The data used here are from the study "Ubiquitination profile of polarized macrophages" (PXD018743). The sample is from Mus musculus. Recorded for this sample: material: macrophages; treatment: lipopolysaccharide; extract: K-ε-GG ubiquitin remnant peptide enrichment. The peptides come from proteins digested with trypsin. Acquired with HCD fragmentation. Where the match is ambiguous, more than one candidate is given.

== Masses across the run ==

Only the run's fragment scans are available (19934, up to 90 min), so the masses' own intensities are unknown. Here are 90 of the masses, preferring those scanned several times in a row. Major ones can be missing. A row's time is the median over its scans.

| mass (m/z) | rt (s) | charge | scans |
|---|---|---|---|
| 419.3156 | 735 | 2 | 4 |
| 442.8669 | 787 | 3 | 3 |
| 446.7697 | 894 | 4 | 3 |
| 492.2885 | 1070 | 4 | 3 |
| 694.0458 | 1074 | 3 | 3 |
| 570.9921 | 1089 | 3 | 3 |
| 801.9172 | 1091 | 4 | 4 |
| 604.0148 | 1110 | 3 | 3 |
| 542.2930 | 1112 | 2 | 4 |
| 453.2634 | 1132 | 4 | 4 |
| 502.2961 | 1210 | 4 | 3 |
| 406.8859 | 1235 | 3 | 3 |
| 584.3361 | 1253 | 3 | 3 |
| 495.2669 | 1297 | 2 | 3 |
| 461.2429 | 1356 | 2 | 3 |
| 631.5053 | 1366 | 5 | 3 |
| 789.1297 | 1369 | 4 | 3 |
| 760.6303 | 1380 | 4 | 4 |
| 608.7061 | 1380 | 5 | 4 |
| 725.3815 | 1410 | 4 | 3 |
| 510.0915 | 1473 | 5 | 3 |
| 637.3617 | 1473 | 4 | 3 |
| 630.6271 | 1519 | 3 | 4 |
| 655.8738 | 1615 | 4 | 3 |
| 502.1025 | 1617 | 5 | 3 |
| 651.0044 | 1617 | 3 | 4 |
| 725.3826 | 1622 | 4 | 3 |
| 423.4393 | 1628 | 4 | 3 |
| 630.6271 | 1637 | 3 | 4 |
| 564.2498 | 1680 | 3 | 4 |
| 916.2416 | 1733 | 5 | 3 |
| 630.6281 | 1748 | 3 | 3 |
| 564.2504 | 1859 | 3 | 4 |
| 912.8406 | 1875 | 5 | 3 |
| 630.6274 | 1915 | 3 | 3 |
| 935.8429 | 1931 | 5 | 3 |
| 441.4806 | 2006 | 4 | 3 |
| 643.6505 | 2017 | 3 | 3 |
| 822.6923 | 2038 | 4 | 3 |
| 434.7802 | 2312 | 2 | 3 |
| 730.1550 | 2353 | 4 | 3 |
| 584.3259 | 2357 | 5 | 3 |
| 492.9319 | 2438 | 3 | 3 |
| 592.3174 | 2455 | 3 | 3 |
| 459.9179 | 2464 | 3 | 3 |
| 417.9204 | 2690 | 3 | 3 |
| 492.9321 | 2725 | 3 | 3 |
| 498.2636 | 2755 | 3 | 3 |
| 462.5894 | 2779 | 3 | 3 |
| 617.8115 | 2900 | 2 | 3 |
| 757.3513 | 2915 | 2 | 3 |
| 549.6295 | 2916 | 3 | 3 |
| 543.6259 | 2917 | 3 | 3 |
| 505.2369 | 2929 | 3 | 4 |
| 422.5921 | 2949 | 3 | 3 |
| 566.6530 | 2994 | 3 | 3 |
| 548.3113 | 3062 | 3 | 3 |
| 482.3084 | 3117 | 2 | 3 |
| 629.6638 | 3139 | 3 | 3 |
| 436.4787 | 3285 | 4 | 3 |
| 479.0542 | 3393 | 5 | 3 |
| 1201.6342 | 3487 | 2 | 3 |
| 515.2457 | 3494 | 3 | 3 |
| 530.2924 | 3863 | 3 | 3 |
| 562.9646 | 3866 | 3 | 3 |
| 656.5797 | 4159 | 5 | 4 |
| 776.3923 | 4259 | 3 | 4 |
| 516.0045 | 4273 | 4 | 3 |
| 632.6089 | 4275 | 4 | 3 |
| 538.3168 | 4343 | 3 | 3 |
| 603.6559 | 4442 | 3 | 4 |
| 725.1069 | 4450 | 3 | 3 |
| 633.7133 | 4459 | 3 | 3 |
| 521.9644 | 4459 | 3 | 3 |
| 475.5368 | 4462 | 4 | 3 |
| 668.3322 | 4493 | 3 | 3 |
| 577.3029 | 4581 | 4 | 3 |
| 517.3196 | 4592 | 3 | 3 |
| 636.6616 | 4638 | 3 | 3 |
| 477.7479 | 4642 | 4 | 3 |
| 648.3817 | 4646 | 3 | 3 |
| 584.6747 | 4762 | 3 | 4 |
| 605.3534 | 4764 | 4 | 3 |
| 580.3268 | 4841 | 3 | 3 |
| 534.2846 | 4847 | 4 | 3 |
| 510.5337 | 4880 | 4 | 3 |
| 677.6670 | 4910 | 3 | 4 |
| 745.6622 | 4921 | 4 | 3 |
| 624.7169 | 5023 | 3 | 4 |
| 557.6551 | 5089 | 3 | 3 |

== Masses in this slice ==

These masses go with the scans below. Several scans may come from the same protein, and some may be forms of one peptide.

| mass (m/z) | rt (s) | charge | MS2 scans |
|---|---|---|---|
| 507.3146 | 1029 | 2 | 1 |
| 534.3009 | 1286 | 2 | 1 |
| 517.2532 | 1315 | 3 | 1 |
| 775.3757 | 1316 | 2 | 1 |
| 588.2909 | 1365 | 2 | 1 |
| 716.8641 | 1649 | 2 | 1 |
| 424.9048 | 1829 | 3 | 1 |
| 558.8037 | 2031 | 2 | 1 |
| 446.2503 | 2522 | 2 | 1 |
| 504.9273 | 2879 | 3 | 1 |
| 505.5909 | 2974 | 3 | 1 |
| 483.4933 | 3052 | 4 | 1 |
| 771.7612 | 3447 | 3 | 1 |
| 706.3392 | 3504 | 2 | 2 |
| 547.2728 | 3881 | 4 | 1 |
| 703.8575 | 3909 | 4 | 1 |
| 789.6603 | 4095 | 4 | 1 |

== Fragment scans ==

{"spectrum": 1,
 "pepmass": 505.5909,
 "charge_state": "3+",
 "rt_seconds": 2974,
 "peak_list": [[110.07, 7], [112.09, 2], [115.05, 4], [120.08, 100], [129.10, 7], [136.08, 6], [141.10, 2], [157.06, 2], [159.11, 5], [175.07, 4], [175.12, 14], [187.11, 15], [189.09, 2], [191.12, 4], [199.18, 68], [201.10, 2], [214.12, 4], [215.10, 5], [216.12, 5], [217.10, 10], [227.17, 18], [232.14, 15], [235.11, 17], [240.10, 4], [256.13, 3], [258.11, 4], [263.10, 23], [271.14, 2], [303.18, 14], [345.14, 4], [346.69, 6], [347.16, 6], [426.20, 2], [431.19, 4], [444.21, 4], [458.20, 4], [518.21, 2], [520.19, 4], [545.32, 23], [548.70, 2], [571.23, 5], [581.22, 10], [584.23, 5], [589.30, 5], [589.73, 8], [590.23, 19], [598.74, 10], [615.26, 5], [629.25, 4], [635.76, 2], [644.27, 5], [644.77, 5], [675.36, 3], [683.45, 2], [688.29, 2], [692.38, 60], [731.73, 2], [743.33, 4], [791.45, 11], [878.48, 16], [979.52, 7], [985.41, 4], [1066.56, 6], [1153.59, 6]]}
Likeliest peptide: FDVSSTSVFK(gg)QR (confidence 99%)
Ions assigned: {"Imm-R-NH3": 112.09, "Imm-F": 120.08, "internal-SS-H2O": 157.06, "internal-VS-CO": 159.11, "internal-SS": 175.07, "y1+": 175.12, "internal-VS": 187.11, "internal-ST": 189.09, "internal-DV": 215.10, "a2+": 235.11, "b2+": 263.10, "y2+": 303.18, "y4++": 346.69, "b4-H2O+": 431.19, "y3+": 545.32, "y4-NH3+": 675.36, "y4+": 692.38, "y5+": 791.45, "y6+": 878.48, "y7+": 979.52, "y8+": 1066.56, "y9+": 1153.59}

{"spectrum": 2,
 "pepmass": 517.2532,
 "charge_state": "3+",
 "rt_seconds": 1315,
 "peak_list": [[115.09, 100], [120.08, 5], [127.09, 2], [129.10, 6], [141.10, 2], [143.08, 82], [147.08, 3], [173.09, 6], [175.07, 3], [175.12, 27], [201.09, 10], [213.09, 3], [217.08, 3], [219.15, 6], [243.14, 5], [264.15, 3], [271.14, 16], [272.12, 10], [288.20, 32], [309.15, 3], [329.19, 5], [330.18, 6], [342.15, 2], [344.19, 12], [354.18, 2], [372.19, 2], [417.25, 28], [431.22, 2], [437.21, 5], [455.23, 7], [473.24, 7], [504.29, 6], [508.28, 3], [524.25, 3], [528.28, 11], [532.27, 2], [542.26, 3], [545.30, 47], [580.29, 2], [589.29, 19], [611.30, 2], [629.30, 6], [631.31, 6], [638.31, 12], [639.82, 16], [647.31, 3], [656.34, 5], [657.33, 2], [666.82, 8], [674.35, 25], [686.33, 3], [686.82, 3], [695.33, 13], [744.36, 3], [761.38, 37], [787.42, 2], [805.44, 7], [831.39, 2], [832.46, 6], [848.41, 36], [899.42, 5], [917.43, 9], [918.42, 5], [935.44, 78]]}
Likeliest peptide: AAETK(gg)SSSEQELR (confidence 99%)
Ions assigned: {"a2+": 115.09, "b2+": 143.08, "internal-SS-CO": 147.08, "internal-AE-CO": 173.09, "internal-SS": 175.07, "y1+": 175.12, "internal-AE": 201.09, "internal-SE": 217.08, "y4-H2O++": 264.15, "b3+": 272.12, "y2+": 288.20, "internal-K(gg)S": 330.18, "internal-TK(gg)": 344.19, "y6-H2O++": 372.19, "y3+": 417.25, "internal-TK(gg)S": 431.22, "internal-ETK(gg)-H2O": 455.23, "internal-ETK(gg)": 473.24, "y4-NH3+": 528.28, "y4+": 545.30, "y9-H2O++": 580.29, "y9++": 589.29, "y10++": 639.82, "y5-H2O+": 656.34, "y5-NH3+": 657.33, "y5+": 674.35, "y11-H2O++": 695.33, "y6-NH3+": 744.36, "y6+": 761.38, "y7-NH3+": 831.39, "y7+": 848.41, "y8-H2O+": 917.43, "y8-NH3+": 918.42, "y8+": 935.44}

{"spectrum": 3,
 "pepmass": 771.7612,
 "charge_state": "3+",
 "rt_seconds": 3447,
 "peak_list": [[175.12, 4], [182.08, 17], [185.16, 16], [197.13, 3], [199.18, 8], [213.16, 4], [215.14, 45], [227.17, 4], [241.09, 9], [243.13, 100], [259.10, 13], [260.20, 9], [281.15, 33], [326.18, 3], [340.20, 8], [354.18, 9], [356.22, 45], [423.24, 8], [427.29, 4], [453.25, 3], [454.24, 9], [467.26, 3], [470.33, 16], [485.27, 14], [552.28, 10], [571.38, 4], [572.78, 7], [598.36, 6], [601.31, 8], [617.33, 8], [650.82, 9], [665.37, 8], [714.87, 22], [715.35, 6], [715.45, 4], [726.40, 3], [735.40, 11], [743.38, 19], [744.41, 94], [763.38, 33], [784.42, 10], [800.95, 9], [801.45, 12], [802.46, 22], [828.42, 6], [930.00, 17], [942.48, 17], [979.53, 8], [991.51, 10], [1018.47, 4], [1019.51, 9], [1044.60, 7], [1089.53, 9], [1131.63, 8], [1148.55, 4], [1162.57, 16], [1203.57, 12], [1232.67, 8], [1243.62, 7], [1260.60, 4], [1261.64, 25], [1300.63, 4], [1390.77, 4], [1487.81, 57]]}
Likeliest peptide: LELVGNSLPGTTSK(gg)SGSTPILK (confidence 99%)
Ions assigned: {"internal-LV-CO": 185.16, "internal-IL-CO": 199.18, "internal-LV": 213.16, "a2+": 215.14, "internal-IL": 227.17, "internal-GNS-H2O": 241.09, "b2+": 243.13, "internal-GNS": 259.10, "y2+": 260.20, "b3+": 356.22, "y4+": 470.33, "y5+": 571.38, "y14-H2O++": 735.40, "y14++": 744.41, "y15++": 800.95, "y15++ iso1": 801.45, "y8+": 802.46, "y18++": 930.00, "y19++": 979.53, "y9+": 1044.60, "y10+": 1131.63, "y11+": 1232.67, "y14+": 1487.81}

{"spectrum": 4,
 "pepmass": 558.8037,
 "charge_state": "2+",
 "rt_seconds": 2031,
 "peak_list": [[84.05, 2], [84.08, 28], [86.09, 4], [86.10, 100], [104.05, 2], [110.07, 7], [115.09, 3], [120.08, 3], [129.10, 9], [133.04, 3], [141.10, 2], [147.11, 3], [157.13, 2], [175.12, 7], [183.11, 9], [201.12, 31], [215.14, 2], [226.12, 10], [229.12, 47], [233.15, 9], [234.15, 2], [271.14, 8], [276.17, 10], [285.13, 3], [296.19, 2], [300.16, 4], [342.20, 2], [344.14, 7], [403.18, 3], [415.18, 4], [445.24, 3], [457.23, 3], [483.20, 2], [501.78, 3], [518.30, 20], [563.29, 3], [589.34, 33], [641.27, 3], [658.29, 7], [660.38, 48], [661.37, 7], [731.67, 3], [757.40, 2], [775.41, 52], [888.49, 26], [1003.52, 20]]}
Likeliest peptide: LDLDAAK(gg)TR (confidence 99%)
Ions assigned: {"Imm-L/I": 86.10, "y1+": 175.12, "a2+": 201.12, "b2+": 229.12, "y2+": 276.17, "internal-LDA": 300.16, "b3+": 342.20, "internal-DLD": 344.14, "internal-DLDA": 415.18, "b4+": 457.23, "y3+": 518.30, "y4+": 589.34, "y5+": 660.38, "y6-H2O+": 757.40, "y6+": 775.41, "y7+": 888.49, "y8+": 1003.52}

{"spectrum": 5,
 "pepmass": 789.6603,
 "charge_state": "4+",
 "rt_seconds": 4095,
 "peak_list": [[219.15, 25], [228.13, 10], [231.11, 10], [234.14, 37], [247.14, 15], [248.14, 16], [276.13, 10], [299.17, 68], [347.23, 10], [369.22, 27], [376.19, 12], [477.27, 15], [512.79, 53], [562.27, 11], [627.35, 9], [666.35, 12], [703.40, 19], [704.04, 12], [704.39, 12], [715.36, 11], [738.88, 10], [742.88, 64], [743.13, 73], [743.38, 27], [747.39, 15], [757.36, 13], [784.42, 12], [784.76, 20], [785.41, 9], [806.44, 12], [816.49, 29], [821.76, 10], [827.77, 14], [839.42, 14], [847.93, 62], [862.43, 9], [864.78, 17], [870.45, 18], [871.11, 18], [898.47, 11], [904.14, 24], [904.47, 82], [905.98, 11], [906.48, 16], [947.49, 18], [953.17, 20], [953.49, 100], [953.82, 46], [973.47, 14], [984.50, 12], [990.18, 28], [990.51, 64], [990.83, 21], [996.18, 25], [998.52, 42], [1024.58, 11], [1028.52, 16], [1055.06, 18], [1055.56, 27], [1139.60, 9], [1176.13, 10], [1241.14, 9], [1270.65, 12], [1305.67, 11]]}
Likeliest peptide: AVQFTEEK(gg)LGQAEKTELDAHLENLLSK (confidence 99%)
Ions assigned: {"y2+": 234.14, "b3+": 299.17, "y3+": 347.23, "y8++": 477.27, "y9++": 512.79, "y6+": 703.40, "y20+++": 784.42, "y20+++ iso1": 784.76, "parent-NH3++++": 785.41, "y7+": 816.49, "y23+++": 904.14, "y16++": 905.98, "y16++ iso1": 906.48, "y18++": 998.52, "y9+": 1024.58, "y19++": 1055.06, "y19++ iso1": 1055.56, "y10+": 1139.60, "y20++": 1176.13}

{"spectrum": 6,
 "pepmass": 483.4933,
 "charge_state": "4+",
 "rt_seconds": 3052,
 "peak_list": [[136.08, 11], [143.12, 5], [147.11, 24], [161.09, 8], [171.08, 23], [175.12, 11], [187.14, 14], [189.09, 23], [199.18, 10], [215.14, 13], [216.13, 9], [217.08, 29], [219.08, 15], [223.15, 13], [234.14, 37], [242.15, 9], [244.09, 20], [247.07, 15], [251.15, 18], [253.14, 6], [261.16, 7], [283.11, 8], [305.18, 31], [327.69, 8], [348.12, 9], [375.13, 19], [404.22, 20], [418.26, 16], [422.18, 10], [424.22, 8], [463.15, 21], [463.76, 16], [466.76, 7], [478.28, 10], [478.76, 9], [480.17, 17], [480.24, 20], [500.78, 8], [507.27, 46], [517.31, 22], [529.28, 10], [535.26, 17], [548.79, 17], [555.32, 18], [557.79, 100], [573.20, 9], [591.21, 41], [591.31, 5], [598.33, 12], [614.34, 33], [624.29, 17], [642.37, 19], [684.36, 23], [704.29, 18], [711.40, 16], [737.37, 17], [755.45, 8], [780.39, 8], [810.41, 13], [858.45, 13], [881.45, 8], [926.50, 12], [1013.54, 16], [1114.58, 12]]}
Likeliest peptide: TDMDQIITSK(gg)EHLASK (confidence 99%)
Ions assigned: {"y1+": 147.11, "internal-IT-CO": 187.14, "a2+": 189.09, "internal-IT": 215.14, "y2-H2O+": 216.13, "b2+": 217.08, "internal-DM-CO": 219.08, "y2+": 234.14, "internal-QI": 242.15, "internal-DQ": 244.09, "internal-DM": 247.07, "y3+": 305.18, "b3+": 348.12, "internal-MDQ": 375.13, "y4+": 418.26, "b4+": 463.15, "y7++": 463.76, "y8++": 507.27, "y9-H2O++": 548.79, "y5+": 555.32, "y9++": 557.79, "b5-H2O+": 573.20, "b5+": 591.21, "y10++": 614.34, "b10++": 624.29, "y6+": 684.36, "b6+": 704.29, "y7+": 926.50, "y8+": 1013.54, "y9+": 1114.58}
Likely co-fragmented peptide: HLQVIFGHLAASR/3 at m/z 483.61, with y1+ 175.12, b2+ 251.15, y4+ 404.22, b4+ 478.28, y5+ 517.31, y8+ 858.45

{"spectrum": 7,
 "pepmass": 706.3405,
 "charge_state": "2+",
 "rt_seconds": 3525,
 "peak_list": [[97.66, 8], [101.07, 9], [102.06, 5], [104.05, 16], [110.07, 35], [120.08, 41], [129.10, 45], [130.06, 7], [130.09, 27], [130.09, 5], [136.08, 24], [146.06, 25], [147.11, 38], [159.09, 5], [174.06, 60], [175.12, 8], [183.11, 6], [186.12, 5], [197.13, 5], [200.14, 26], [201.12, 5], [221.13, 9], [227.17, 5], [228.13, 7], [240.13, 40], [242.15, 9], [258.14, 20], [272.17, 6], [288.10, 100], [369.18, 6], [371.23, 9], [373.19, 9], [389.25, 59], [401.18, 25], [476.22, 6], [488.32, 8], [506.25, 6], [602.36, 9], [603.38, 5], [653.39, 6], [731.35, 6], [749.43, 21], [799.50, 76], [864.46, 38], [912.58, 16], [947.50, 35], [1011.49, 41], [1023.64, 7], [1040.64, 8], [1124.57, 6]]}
Likeliest peptide: (ac)-MNIM(ox)DFNVK(gg)K (confidence 99%)
Ions assigned: {"Imm-M": 104.05, "Imm-F": 120.08, "y1-H2O+": 129.10, "y1-NH3+": 130.09, "a1+": 146.06, "y1+": 147.11, "b1+": 174.06, "internal-NI-CO": 200.14, "internal-NI": 228.13, "b2+": 288.10, "a3+": 373.19, "y2+": 389.25, "b3+": 401.18, "internal-DFNV": 476.22, "y3+": 488.32, "y7++": 506.25, "y4+": 602.36, "y5+": 749.43, "y6+": 864.46, "y7-CH4SO+": 947.50, "y7+": 1011.49, "y8+": 1124.57}

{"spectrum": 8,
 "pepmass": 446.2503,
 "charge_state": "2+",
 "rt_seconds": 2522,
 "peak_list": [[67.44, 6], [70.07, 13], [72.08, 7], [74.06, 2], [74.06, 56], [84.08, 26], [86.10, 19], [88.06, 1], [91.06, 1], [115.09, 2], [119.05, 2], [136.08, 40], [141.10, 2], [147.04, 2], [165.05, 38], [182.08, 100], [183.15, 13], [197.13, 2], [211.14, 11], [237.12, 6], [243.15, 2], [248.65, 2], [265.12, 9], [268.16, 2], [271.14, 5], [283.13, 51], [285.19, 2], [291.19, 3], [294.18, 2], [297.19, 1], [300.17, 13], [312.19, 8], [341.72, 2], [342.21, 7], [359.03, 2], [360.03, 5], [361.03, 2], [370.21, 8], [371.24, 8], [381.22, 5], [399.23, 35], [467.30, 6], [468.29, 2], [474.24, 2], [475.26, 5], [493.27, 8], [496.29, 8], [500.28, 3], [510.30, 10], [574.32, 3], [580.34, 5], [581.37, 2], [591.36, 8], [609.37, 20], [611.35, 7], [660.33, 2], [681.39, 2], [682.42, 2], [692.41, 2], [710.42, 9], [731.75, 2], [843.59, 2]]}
Likeliest peptide: GK(gg)VPITY (confidence 98%)
Ions assigned: {"Imm-P": 70.07, "Imm-V": 72.08, "Imm-T": 74.06, "Imm-L/I": 86.10, "Imm-Y": 136.08, "y1+": 182.08, "internal-PI-CO": 183.15, "internal-VP": 197.13, "internal-PI": 211.14, "b4++": 248.65, "y2-H2O+": 265.12, "y2+": 283.13, "internal-PIT-H2O": 294.18, "b2+": 300.17, "internal-PIT": 312.19, "internal-K(gg)V": 342.21, "a3+": 371.24, "b3-H2O+": 381.22, "b3+": 399.23, "y4-H2O+": 475.26, "y4+": 493.27, "b4+": 496.29, "y5-H2O+": 574.32, "a5+": 581.37, "b5-H2O+": 591.36, "b5+": 609.37, "b6-H2O+": 692.41, "b6+": 710.42}

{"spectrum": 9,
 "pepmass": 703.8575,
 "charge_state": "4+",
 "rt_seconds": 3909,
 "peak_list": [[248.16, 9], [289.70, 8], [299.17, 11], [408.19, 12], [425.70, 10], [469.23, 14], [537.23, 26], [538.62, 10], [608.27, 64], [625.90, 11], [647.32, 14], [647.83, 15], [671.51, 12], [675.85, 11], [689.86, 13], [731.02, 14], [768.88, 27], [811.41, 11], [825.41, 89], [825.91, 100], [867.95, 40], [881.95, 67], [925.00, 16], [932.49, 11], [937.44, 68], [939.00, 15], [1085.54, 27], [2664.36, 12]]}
Likeliest peptide: LGQAEKTELDAHLENLLSK(gg)AEC(cam)TK (confidence 90%)
Ions assigned: {"y2+": 248.16, "b3+": 299.17, "y3+": 408.19, "y6++": 425.70, "y7++": 469.23, "y4+": 537.23, "y5+": 608.27, "b12++": 647.32, "b12++ iso1": 647.83, "b15++": 825.41, "b15++ iso1": 825.91, "b16++": 881.95, "y7+": 937.44, "b10+": 1085.54}

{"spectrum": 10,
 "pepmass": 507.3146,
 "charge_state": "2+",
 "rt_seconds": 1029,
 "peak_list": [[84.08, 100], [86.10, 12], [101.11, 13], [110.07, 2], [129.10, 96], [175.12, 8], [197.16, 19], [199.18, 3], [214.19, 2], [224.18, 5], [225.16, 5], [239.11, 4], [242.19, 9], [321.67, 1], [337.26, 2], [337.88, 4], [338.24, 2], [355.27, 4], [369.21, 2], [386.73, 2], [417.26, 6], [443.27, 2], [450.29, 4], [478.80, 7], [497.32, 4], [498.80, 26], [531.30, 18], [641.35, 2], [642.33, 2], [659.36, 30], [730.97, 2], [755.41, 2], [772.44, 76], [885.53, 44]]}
Likeliest peptide: KLLQNK(gg)R (confidence 99%)
Ions assigned: {"Imm-K-NH3": 84.08, "Imm-L/I": 86.10, "a1+": 101.11, "y1+": 175.12, "a2+": 214.19, "b2-H2O+": 224.18, "b2-NH3+": 225.16, "b2+": 242.19, "y4-NH3++": 321.67, "b3-H2O+": 337.26, "b3-NH3+": 338.24, "b3+": 355.27, "y5++": 386.73, "y2+": 417.26, "y6++": 443.27, "parent-NH3++": 498.80, "y3+": 531.30, "y4-H2O+": 641.35, "y4-NH3+": 642.33, "y4+": 659.36, "y5-NH3+": 755.41, "y5+": 772.44, "y6+": 885.53}

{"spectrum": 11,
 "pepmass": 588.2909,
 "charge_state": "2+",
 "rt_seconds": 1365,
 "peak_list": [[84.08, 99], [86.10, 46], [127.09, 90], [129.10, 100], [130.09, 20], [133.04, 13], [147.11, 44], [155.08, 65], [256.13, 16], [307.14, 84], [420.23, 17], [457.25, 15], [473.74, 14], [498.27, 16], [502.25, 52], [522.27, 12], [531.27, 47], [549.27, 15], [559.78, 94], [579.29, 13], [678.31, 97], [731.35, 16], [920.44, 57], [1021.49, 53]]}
Likeliest peptide: GPTK(gg)EELC(cam)K (confidence 99%)
Ions assigned: {"Imm-K-NH3": 84.08, "Imm-L/I": 86.10, "a2+": 127.09, "y1-H2O+": 129.10, "y1-NH3+": 130.09, "Imm-C(cam)": 133.04, "y1+": 147.11, "b2+": 155.08, "b3+": 256.13, "y2+": 307.14, "y3+": 420.23, "b4+": 498.27, "y7-H2O++": 502.25, "y4+": 549.27, "y8++": 559.78, "parent-H2O++": 579.29, "y5+": 678.31, "y6+": 920.44, "y7+": 1021.49}

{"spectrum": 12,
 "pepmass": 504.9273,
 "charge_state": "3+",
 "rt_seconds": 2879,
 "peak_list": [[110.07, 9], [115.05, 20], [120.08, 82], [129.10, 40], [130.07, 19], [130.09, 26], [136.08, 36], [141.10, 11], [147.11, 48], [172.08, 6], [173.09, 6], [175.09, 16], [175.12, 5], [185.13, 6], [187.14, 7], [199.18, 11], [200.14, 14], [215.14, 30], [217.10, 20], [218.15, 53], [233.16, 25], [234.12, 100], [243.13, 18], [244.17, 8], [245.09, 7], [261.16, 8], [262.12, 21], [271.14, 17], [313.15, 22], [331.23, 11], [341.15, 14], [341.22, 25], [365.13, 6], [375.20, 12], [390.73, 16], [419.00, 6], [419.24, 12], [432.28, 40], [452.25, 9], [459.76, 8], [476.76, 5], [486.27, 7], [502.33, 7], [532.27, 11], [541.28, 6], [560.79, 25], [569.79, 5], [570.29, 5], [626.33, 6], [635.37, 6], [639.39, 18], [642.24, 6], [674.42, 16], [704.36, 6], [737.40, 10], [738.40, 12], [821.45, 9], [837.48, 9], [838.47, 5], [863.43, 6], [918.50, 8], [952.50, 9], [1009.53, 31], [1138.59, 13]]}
Likeliest peptide: NFIEGDYK(gg)TIAK (confidence 99%)
Ions assigned: {"Imm-F": 120.08, "y1-H2O+": 129.10, "y1-NH3+": 130.09, "Imm-Y": 136.08, "y1+": 147.11, "internal-IA": 185.13, "internal-TI-CO": 187.14, "y2-H2O+": 200.14, "internal-TI": 215.14, "y2+": 218.15, "internal-FI-CO": 233.16, "a2+": 234.12, "internal-IE": 243.13, "b2-NH3+": 245.09, "internal-FI": 261.16, "b2+": 262.12, "y3+": 331.23, "b3+": 375.20, "y6++": 419.24, "y4+": 432.28, "y7++": 476.76, "y9-H2O++": 560.79, "y9++": 569.79, "y9++ iso1": 570.29, "y10++": 626.33, "y5+": 674.42, "y6+": 837.48, "y7+": 952.50, "y8+": 1009.53}

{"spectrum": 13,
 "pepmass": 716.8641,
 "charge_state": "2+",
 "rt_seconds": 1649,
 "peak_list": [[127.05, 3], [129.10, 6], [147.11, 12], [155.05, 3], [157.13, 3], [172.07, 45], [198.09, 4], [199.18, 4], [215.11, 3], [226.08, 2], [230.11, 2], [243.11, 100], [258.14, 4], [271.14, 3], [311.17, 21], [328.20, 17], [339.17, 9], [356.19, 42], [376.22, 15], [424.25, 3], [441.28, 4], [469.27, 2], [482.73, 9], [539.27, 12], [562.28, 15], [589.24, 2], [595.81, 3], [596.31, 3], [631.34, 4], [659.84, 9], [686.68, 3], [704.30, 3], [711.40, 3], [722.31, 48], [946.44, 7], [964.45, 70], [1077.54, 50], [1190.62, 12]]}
Likeliest peptide: GNALIK(gg)C(cam)GETQK (confidence 99%)
Ions assigned: {"y1-H2O+": 129.10, "y1+": 147.11, "b2-NH3+": 155.05, "b2+": 172.07, "a3+": 215.11, "b3-NH3+": 226.08, "internal-TQ": 230.11, "b3+": 243.11, "y2-NH3+": 258.14, "a4+": 328.20, "b4-NH3+": 339.17, "b4+": 356.19, "y3+": 376.22, "a5+": 441.28, "b5+": 469.27, "y7++": 482.73, "y8++": 539.27, "y5+": 562.28, "internal-K(gg)C(cam)GE": 589.24, "y9++": 595.81, "y9++ iso1": 596.31, "y10++": 631.34, "y6-H2O+": 704.30, "b6+": 711.40, "y6+": 722.31, "y7-H2O+": 946.44, "y7+": 964.45, "y8+": 1077.54, "y9+": 1190.62}

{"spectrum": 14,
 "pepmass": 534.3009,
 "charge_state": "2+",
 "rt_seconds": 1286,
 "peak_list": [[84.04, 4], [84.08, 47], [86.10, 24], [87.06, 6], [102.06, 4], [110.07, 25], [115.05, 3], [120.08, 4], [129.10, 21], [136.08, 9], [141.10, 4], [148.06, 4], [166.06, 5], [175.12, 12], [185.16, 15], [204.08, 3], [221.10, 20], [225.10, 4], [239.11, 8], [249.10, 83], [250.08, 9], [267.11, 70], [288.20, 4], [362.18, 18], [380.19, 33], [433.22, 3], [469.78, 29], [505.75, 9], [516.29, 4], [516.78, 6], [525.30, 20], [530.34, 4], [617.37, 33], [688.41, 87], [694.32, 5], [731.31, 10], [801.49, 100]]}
Likeliest peptide: EHLASK(gg)IR (confidence 99%)
Ions assigned: {"Imm-E-H2O": 84.04, "Imm-L/I": 86.10, "a1+": 102.06, "Imm-H": 110.07, "y1+": 175.12, "a2+": 239.11, "b2-H2O+": 249.10, "b2+": 267.11, "y2+": 288.20, "b3-H2O+": 362.18, "b3+": 380.19, "b4-H2O+": 433.22, "y7++": 469.78, "parent-H2O++": 525.30, "y3+": 530.34, "y4+": 617.37, "y5+": 688.41, "y6+": 801.49}

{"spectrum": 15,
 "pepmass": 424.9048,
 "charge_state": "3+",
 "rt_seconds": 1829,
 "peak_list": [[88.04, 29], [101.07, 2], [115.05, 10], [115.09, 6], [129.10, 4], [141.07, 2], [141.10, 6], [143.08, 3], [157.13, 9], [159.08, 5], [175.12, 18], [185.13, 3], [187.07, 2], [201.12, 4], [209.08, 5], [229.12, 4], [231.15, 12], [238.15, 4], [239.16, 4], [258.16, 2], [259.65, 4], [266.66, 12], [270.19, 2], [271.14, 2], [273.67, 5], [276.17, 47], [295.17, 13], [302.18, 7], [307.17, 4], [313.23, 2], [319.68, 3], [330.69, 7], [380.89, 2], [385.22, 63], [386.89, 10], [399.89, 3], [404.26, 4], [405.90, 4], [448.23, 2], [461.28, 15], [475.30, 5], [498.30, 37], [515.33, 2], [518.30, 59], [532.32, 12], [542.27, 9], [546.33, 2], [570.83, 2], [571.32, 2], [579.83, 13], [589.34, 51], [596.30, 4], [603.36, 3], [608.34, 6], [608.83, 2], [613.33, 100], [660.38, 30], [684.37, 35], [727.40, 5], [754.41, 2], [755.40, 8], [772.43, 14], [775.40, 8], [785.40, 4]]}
Against scan 4, the neutral mass is about 156.10 Da heavier. The peaks in common include scan 4's y1+, y2+, y3+, y4+, y5+ and y6+. Moved by the same mass: scan 4's b2+ to 385.22 (b3+ here), b3+ to 498.30 (b4+ here), b4+ to 613.33 (b5+ here).
Likeliest peptide: RLDLDAAK(gg)TR (confidence 99%)
Ions assigned: {"Imm-D": 88.04, "internal-AA-CO": 115.09, "internal-AA": 143.08, "internal-DA-CO": 159.08, "y1+": 175.12, "internal-DA": 187.07, "internal-LD-CO": 201.12, "internal-LD": 229.12, "y2-H2O+": 258.16, "y3++": 259.65, "b2+": 270.19, "y2+": 276.17, "y4++": 295.17, "b5++": 307.17, "y5++": 330.69, "b3+": 385.22, "b4+": 498.30, "y3+": 518.30, "y4+": 589.34, "b5-NH3+": 596.30, "b5+": 613.33, "y5+": 660.38, "b6+": 684.37, "b7+": 755.40, "y6+": 775.40}

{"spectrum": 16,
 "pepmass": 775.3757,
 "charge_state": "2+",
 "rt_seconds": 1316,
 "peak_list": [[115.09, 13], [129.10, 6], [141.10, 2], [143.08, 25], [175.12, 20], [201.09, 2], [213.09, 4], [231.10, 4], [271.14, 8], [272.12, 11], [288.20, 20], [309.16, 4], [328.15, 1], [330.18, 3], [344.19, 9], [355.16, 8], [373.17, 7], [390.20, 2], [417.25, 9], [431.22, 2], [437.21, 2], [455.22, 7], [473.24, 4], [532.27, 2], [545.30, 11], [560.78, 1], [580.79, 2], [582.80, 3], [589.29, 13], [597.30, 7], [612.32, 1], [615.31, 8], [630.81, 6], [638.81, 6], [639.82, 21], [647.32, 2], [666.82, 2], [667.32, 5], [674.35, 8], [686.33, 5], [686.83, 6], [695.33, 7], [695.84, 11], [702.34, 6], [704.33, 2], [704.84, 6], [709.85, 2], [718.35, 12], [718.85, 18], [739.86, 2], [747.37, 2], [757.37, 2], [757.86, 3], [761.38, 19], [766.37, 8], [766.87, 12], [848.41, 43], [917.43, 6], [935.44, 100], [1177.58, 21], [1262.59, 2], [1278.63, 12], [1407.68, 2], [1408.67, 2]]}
The same neutral mass as scan 2, at another charge and at about the same time. Shared peaks include that scan's y3+, y4+, y5+, y6+, y7+, y8+, y9++ and y10++.
Likeliest peptide: AAETK(gg)SSSEQELR (confidence 99%)
Ions assigned: {"a2+": 115.09, "b2+": 143.08, "y1+": 175.12, "internal-AE": 201.09, "internal-ET-H2O": 213.09, "internal-ET": 231.10, "b3+": 272.12, "y2+": 288.20, "internal-K(gg)S": 330.18, "internal-TK(gg)": 344.19, "b4-H2O+": 355.16, "b4+": 373.17, "y3+": 417.25, "internal-TK(gg)S": 431.22, "internal-ETK(gg)-H2O": 455.22, "internal-ETK(gg)": 473.24, "y4+": 545.30, "y9++": 589.29, "b5-H2O+": 597.30, "b5+": 615.31, "y10-H2O++": 630.81, "y10++": 639.82, "y5+": 674.35, "y11-H2O++": 695.33, "y11-H2O++ iso1": 695.84, "b6+": 702.34, "y11++": 704.33, "y12++": 739.86, "y6+": 761.38, "parent-H2O++": 766.37, "parent-H2O++ iso1": 766.87, "y7+": 848.41, "y8-H2O+": 917.43, "y8+": 935.44, "y9+": 1177.58, "y10+": 1278.63, "y11+": 1407.68}

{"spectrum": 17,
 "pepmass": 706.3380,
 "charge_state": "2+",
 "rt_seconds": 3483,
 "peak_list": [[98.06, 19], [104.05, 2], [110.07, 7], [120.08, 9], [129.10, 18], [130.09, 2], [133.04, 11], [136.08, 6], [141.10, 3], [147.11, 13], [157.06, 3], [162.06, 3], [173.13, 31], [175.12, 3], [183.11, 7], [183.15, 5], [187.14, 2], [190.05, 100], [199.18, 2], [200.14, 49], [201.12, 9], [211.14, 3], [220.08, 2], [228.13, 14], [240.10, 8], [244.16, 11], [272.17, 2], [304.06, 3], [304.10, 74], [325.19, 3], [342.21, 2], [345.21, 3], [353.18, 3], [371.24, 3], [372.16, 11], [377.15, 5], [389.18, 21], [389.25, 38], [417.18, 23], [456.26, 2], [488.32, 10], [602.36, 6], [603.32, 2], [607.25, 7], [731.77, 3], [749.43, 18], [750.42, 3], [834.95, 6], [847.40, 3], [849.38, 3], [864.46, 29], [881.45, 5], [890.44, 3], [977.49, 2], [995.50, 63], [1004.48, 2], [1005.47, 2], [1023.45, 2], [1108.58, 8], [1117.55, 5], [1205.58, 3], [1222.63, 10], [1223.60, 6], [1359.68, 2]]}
The same precursor as scan 7. A modification may sit on another residue here, which would move the fragments between the two sites. Recurring here: that scan's y1+, y2+, y3+, y4+, y5+ and y6+.
Likeliest peptide: (ac)-M(ox)NIMDFNVK(gg)K (confidence 99%)
Ions assigned: {"Imm-M": 104.05, "Imm-F": 120.08, "y1-H2O+": 129.10, "y1-NH3+": 130.09, "y1+": 147.11, "a1+": 162.06, "b1+": 190.05, "internal-NI-CO": 200.14, "internal-NI": 228.13, "b2-CH4SO+": 240.10, "b2+": 304.10, "internal-VK(gg)": 342.21, "b3-CH4SO+": 353.18, "y2-H2O+": 371.24, "internal-DFN": 377.15, "a3+": 389.18, "y2+": 389.25, "b3+": 417.18, "internal-NVK(gg)": 456.26, "y3+": 488.32, "y4+": 602.36, "internal-FNVK(gg)": 603.32, "y5+": 749.43, "y6+": 864.46, "y7-H2O+": 977.49, "y7+": 995.50, "y8+": 1108.58, "y9+": 1222.63}

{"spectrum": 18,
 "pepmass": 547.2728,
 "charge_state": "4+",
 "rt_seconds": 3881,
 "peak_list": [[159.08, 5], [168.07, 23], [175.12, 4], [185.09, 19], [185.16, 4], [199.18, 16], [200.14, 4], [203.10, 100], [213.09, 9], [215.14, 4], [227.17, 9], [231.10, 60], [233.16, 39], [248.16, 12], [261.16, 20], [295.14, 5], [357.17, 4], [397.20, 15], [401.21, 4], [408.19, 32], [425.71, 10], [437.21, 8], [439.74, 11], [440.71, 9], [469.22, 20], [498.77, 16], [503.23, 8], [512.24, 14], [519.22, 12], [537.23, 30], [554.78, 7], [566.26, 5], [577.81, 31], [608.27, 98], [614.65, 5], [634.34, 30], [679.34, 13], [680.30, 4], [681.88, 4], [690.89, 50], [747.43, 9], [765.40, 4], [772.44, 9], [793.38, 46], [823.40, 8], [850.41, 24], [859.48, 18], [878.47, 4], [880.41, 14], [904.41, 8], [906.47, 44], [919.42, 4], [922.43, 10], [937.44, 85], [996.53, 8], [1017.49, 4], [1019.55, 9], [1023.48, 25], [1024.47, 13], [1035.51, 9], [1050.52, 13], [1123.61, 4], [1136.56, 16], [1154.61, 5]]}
Against scan 9, the neutral mass is about 626.34 Da lighter. The peaks in common include that scan's y2+, y3+, y4+, y5+, y6++, y7+ and y7++. Shifted by that mass, divided by the ion's charge: that scan's b15++ to 512.24 (b9++ here).
Likeliest peptide: TELDAHLENLLSK(gg)AEC(cam)TK (confidence 99%)
Ions assigned: {"internal-LL-CO": 199.18, "a2+": 203.10, "b2-H2O+": 213.09, "internal-LL": 227.17, "b2+": 231.10, "y2+": 248.16, "internal-LEN": 357.17, "internal-SK(gg)A": 401.21, "y3+": 408.19, "y6++": 425.71, "internal-LDAH": 437.21, "y7++": 469.22, "b9-H2O++": 503.23, "b9++": 512.24, "y4-H2O+": 519.22, "y4+": 537.23, "y5+": 608.27, "y6+": 850.41, "y7-H2O+": 919.42, "y7+": 937.44, "b9+": 1023.48, "y8+": 1050.52, "b10+": 1136.56}

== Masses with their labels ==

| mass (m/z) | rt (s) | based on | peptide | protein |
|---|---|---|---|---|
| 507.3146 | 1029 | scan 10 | KLLQNK(gg)R | Sh3glb1 |
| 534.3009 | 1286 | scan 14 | EHLASK(gg)IR | Niban2 |
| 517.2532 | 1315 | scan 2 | AAETK(gg)SSSEQELR | Sh3glb1 |
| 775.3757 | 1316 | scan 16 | AAETK(gg)SSSEQELR | Sh3glb1 |
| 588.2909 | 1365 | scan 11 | GPTK(gg)EELC(cam)K | Niban2 |
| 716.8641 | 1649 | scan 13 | GNALIK(gg)C(cam)GETQK | Sh3glb1 |
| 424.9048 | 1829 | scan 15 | RLDLDAAK(gg)TR | Sh3glb1 |
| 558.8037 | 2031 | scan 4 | LDLDAAK(gg)TR | Sh3glb1 |
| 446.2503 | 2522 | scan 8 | GK(gg)VPITY | Sh3glb1 |
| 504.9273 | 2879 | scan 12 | NFIEGDYK(gg)TIAK | Sh3glb1 |
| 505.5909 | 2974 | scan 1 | FDVSSTSVFK(gg)QR | Niban2 |
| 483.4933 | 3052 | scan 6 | TDMDQIITSK(gg)EHLASK | Niban2 |
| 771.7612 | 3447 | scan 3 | LELVGNSLPGTTSK(gg)SGSTPILK | Niban2 |
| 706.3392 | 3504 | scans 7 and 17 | (ac)-MNIM(ox)DFNVK(gg)K | Sh3glb1 |
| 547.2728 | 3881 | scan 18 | TELDAHLENLLSK(gg)AEC(cam)TK | Sh3glb1 |
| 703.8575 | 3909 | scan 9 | LGQAEKTELDAHLENLLSK(gg)AEC(cam)TK | Sh3glb1 |
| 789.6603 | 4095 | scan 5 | AVQFTEEK(gg)LGQAEKTELDAHLENLLSK | Sh3glb1 |

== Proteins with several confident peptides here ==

- Scans 1, 3, 6, 11 and 14: 5 peptides of Protein Niban 2 (Niban2, Q8R1F1). These scans cover residues 132-153, 307-324, 421-432 and 459-467 of its 749 residues.
- Scans 2, 4, 5, 7, 8, 9, 10, 12, 13, 15, 16, 17 and 18: 11 peptides of Endophilin-B1 (Sh3glb1, Q9JK48). These scans cover residues 1-10, 22-53, 115-126, 149-160, 163-178, 184-196 and 354-360 of its 365 residues.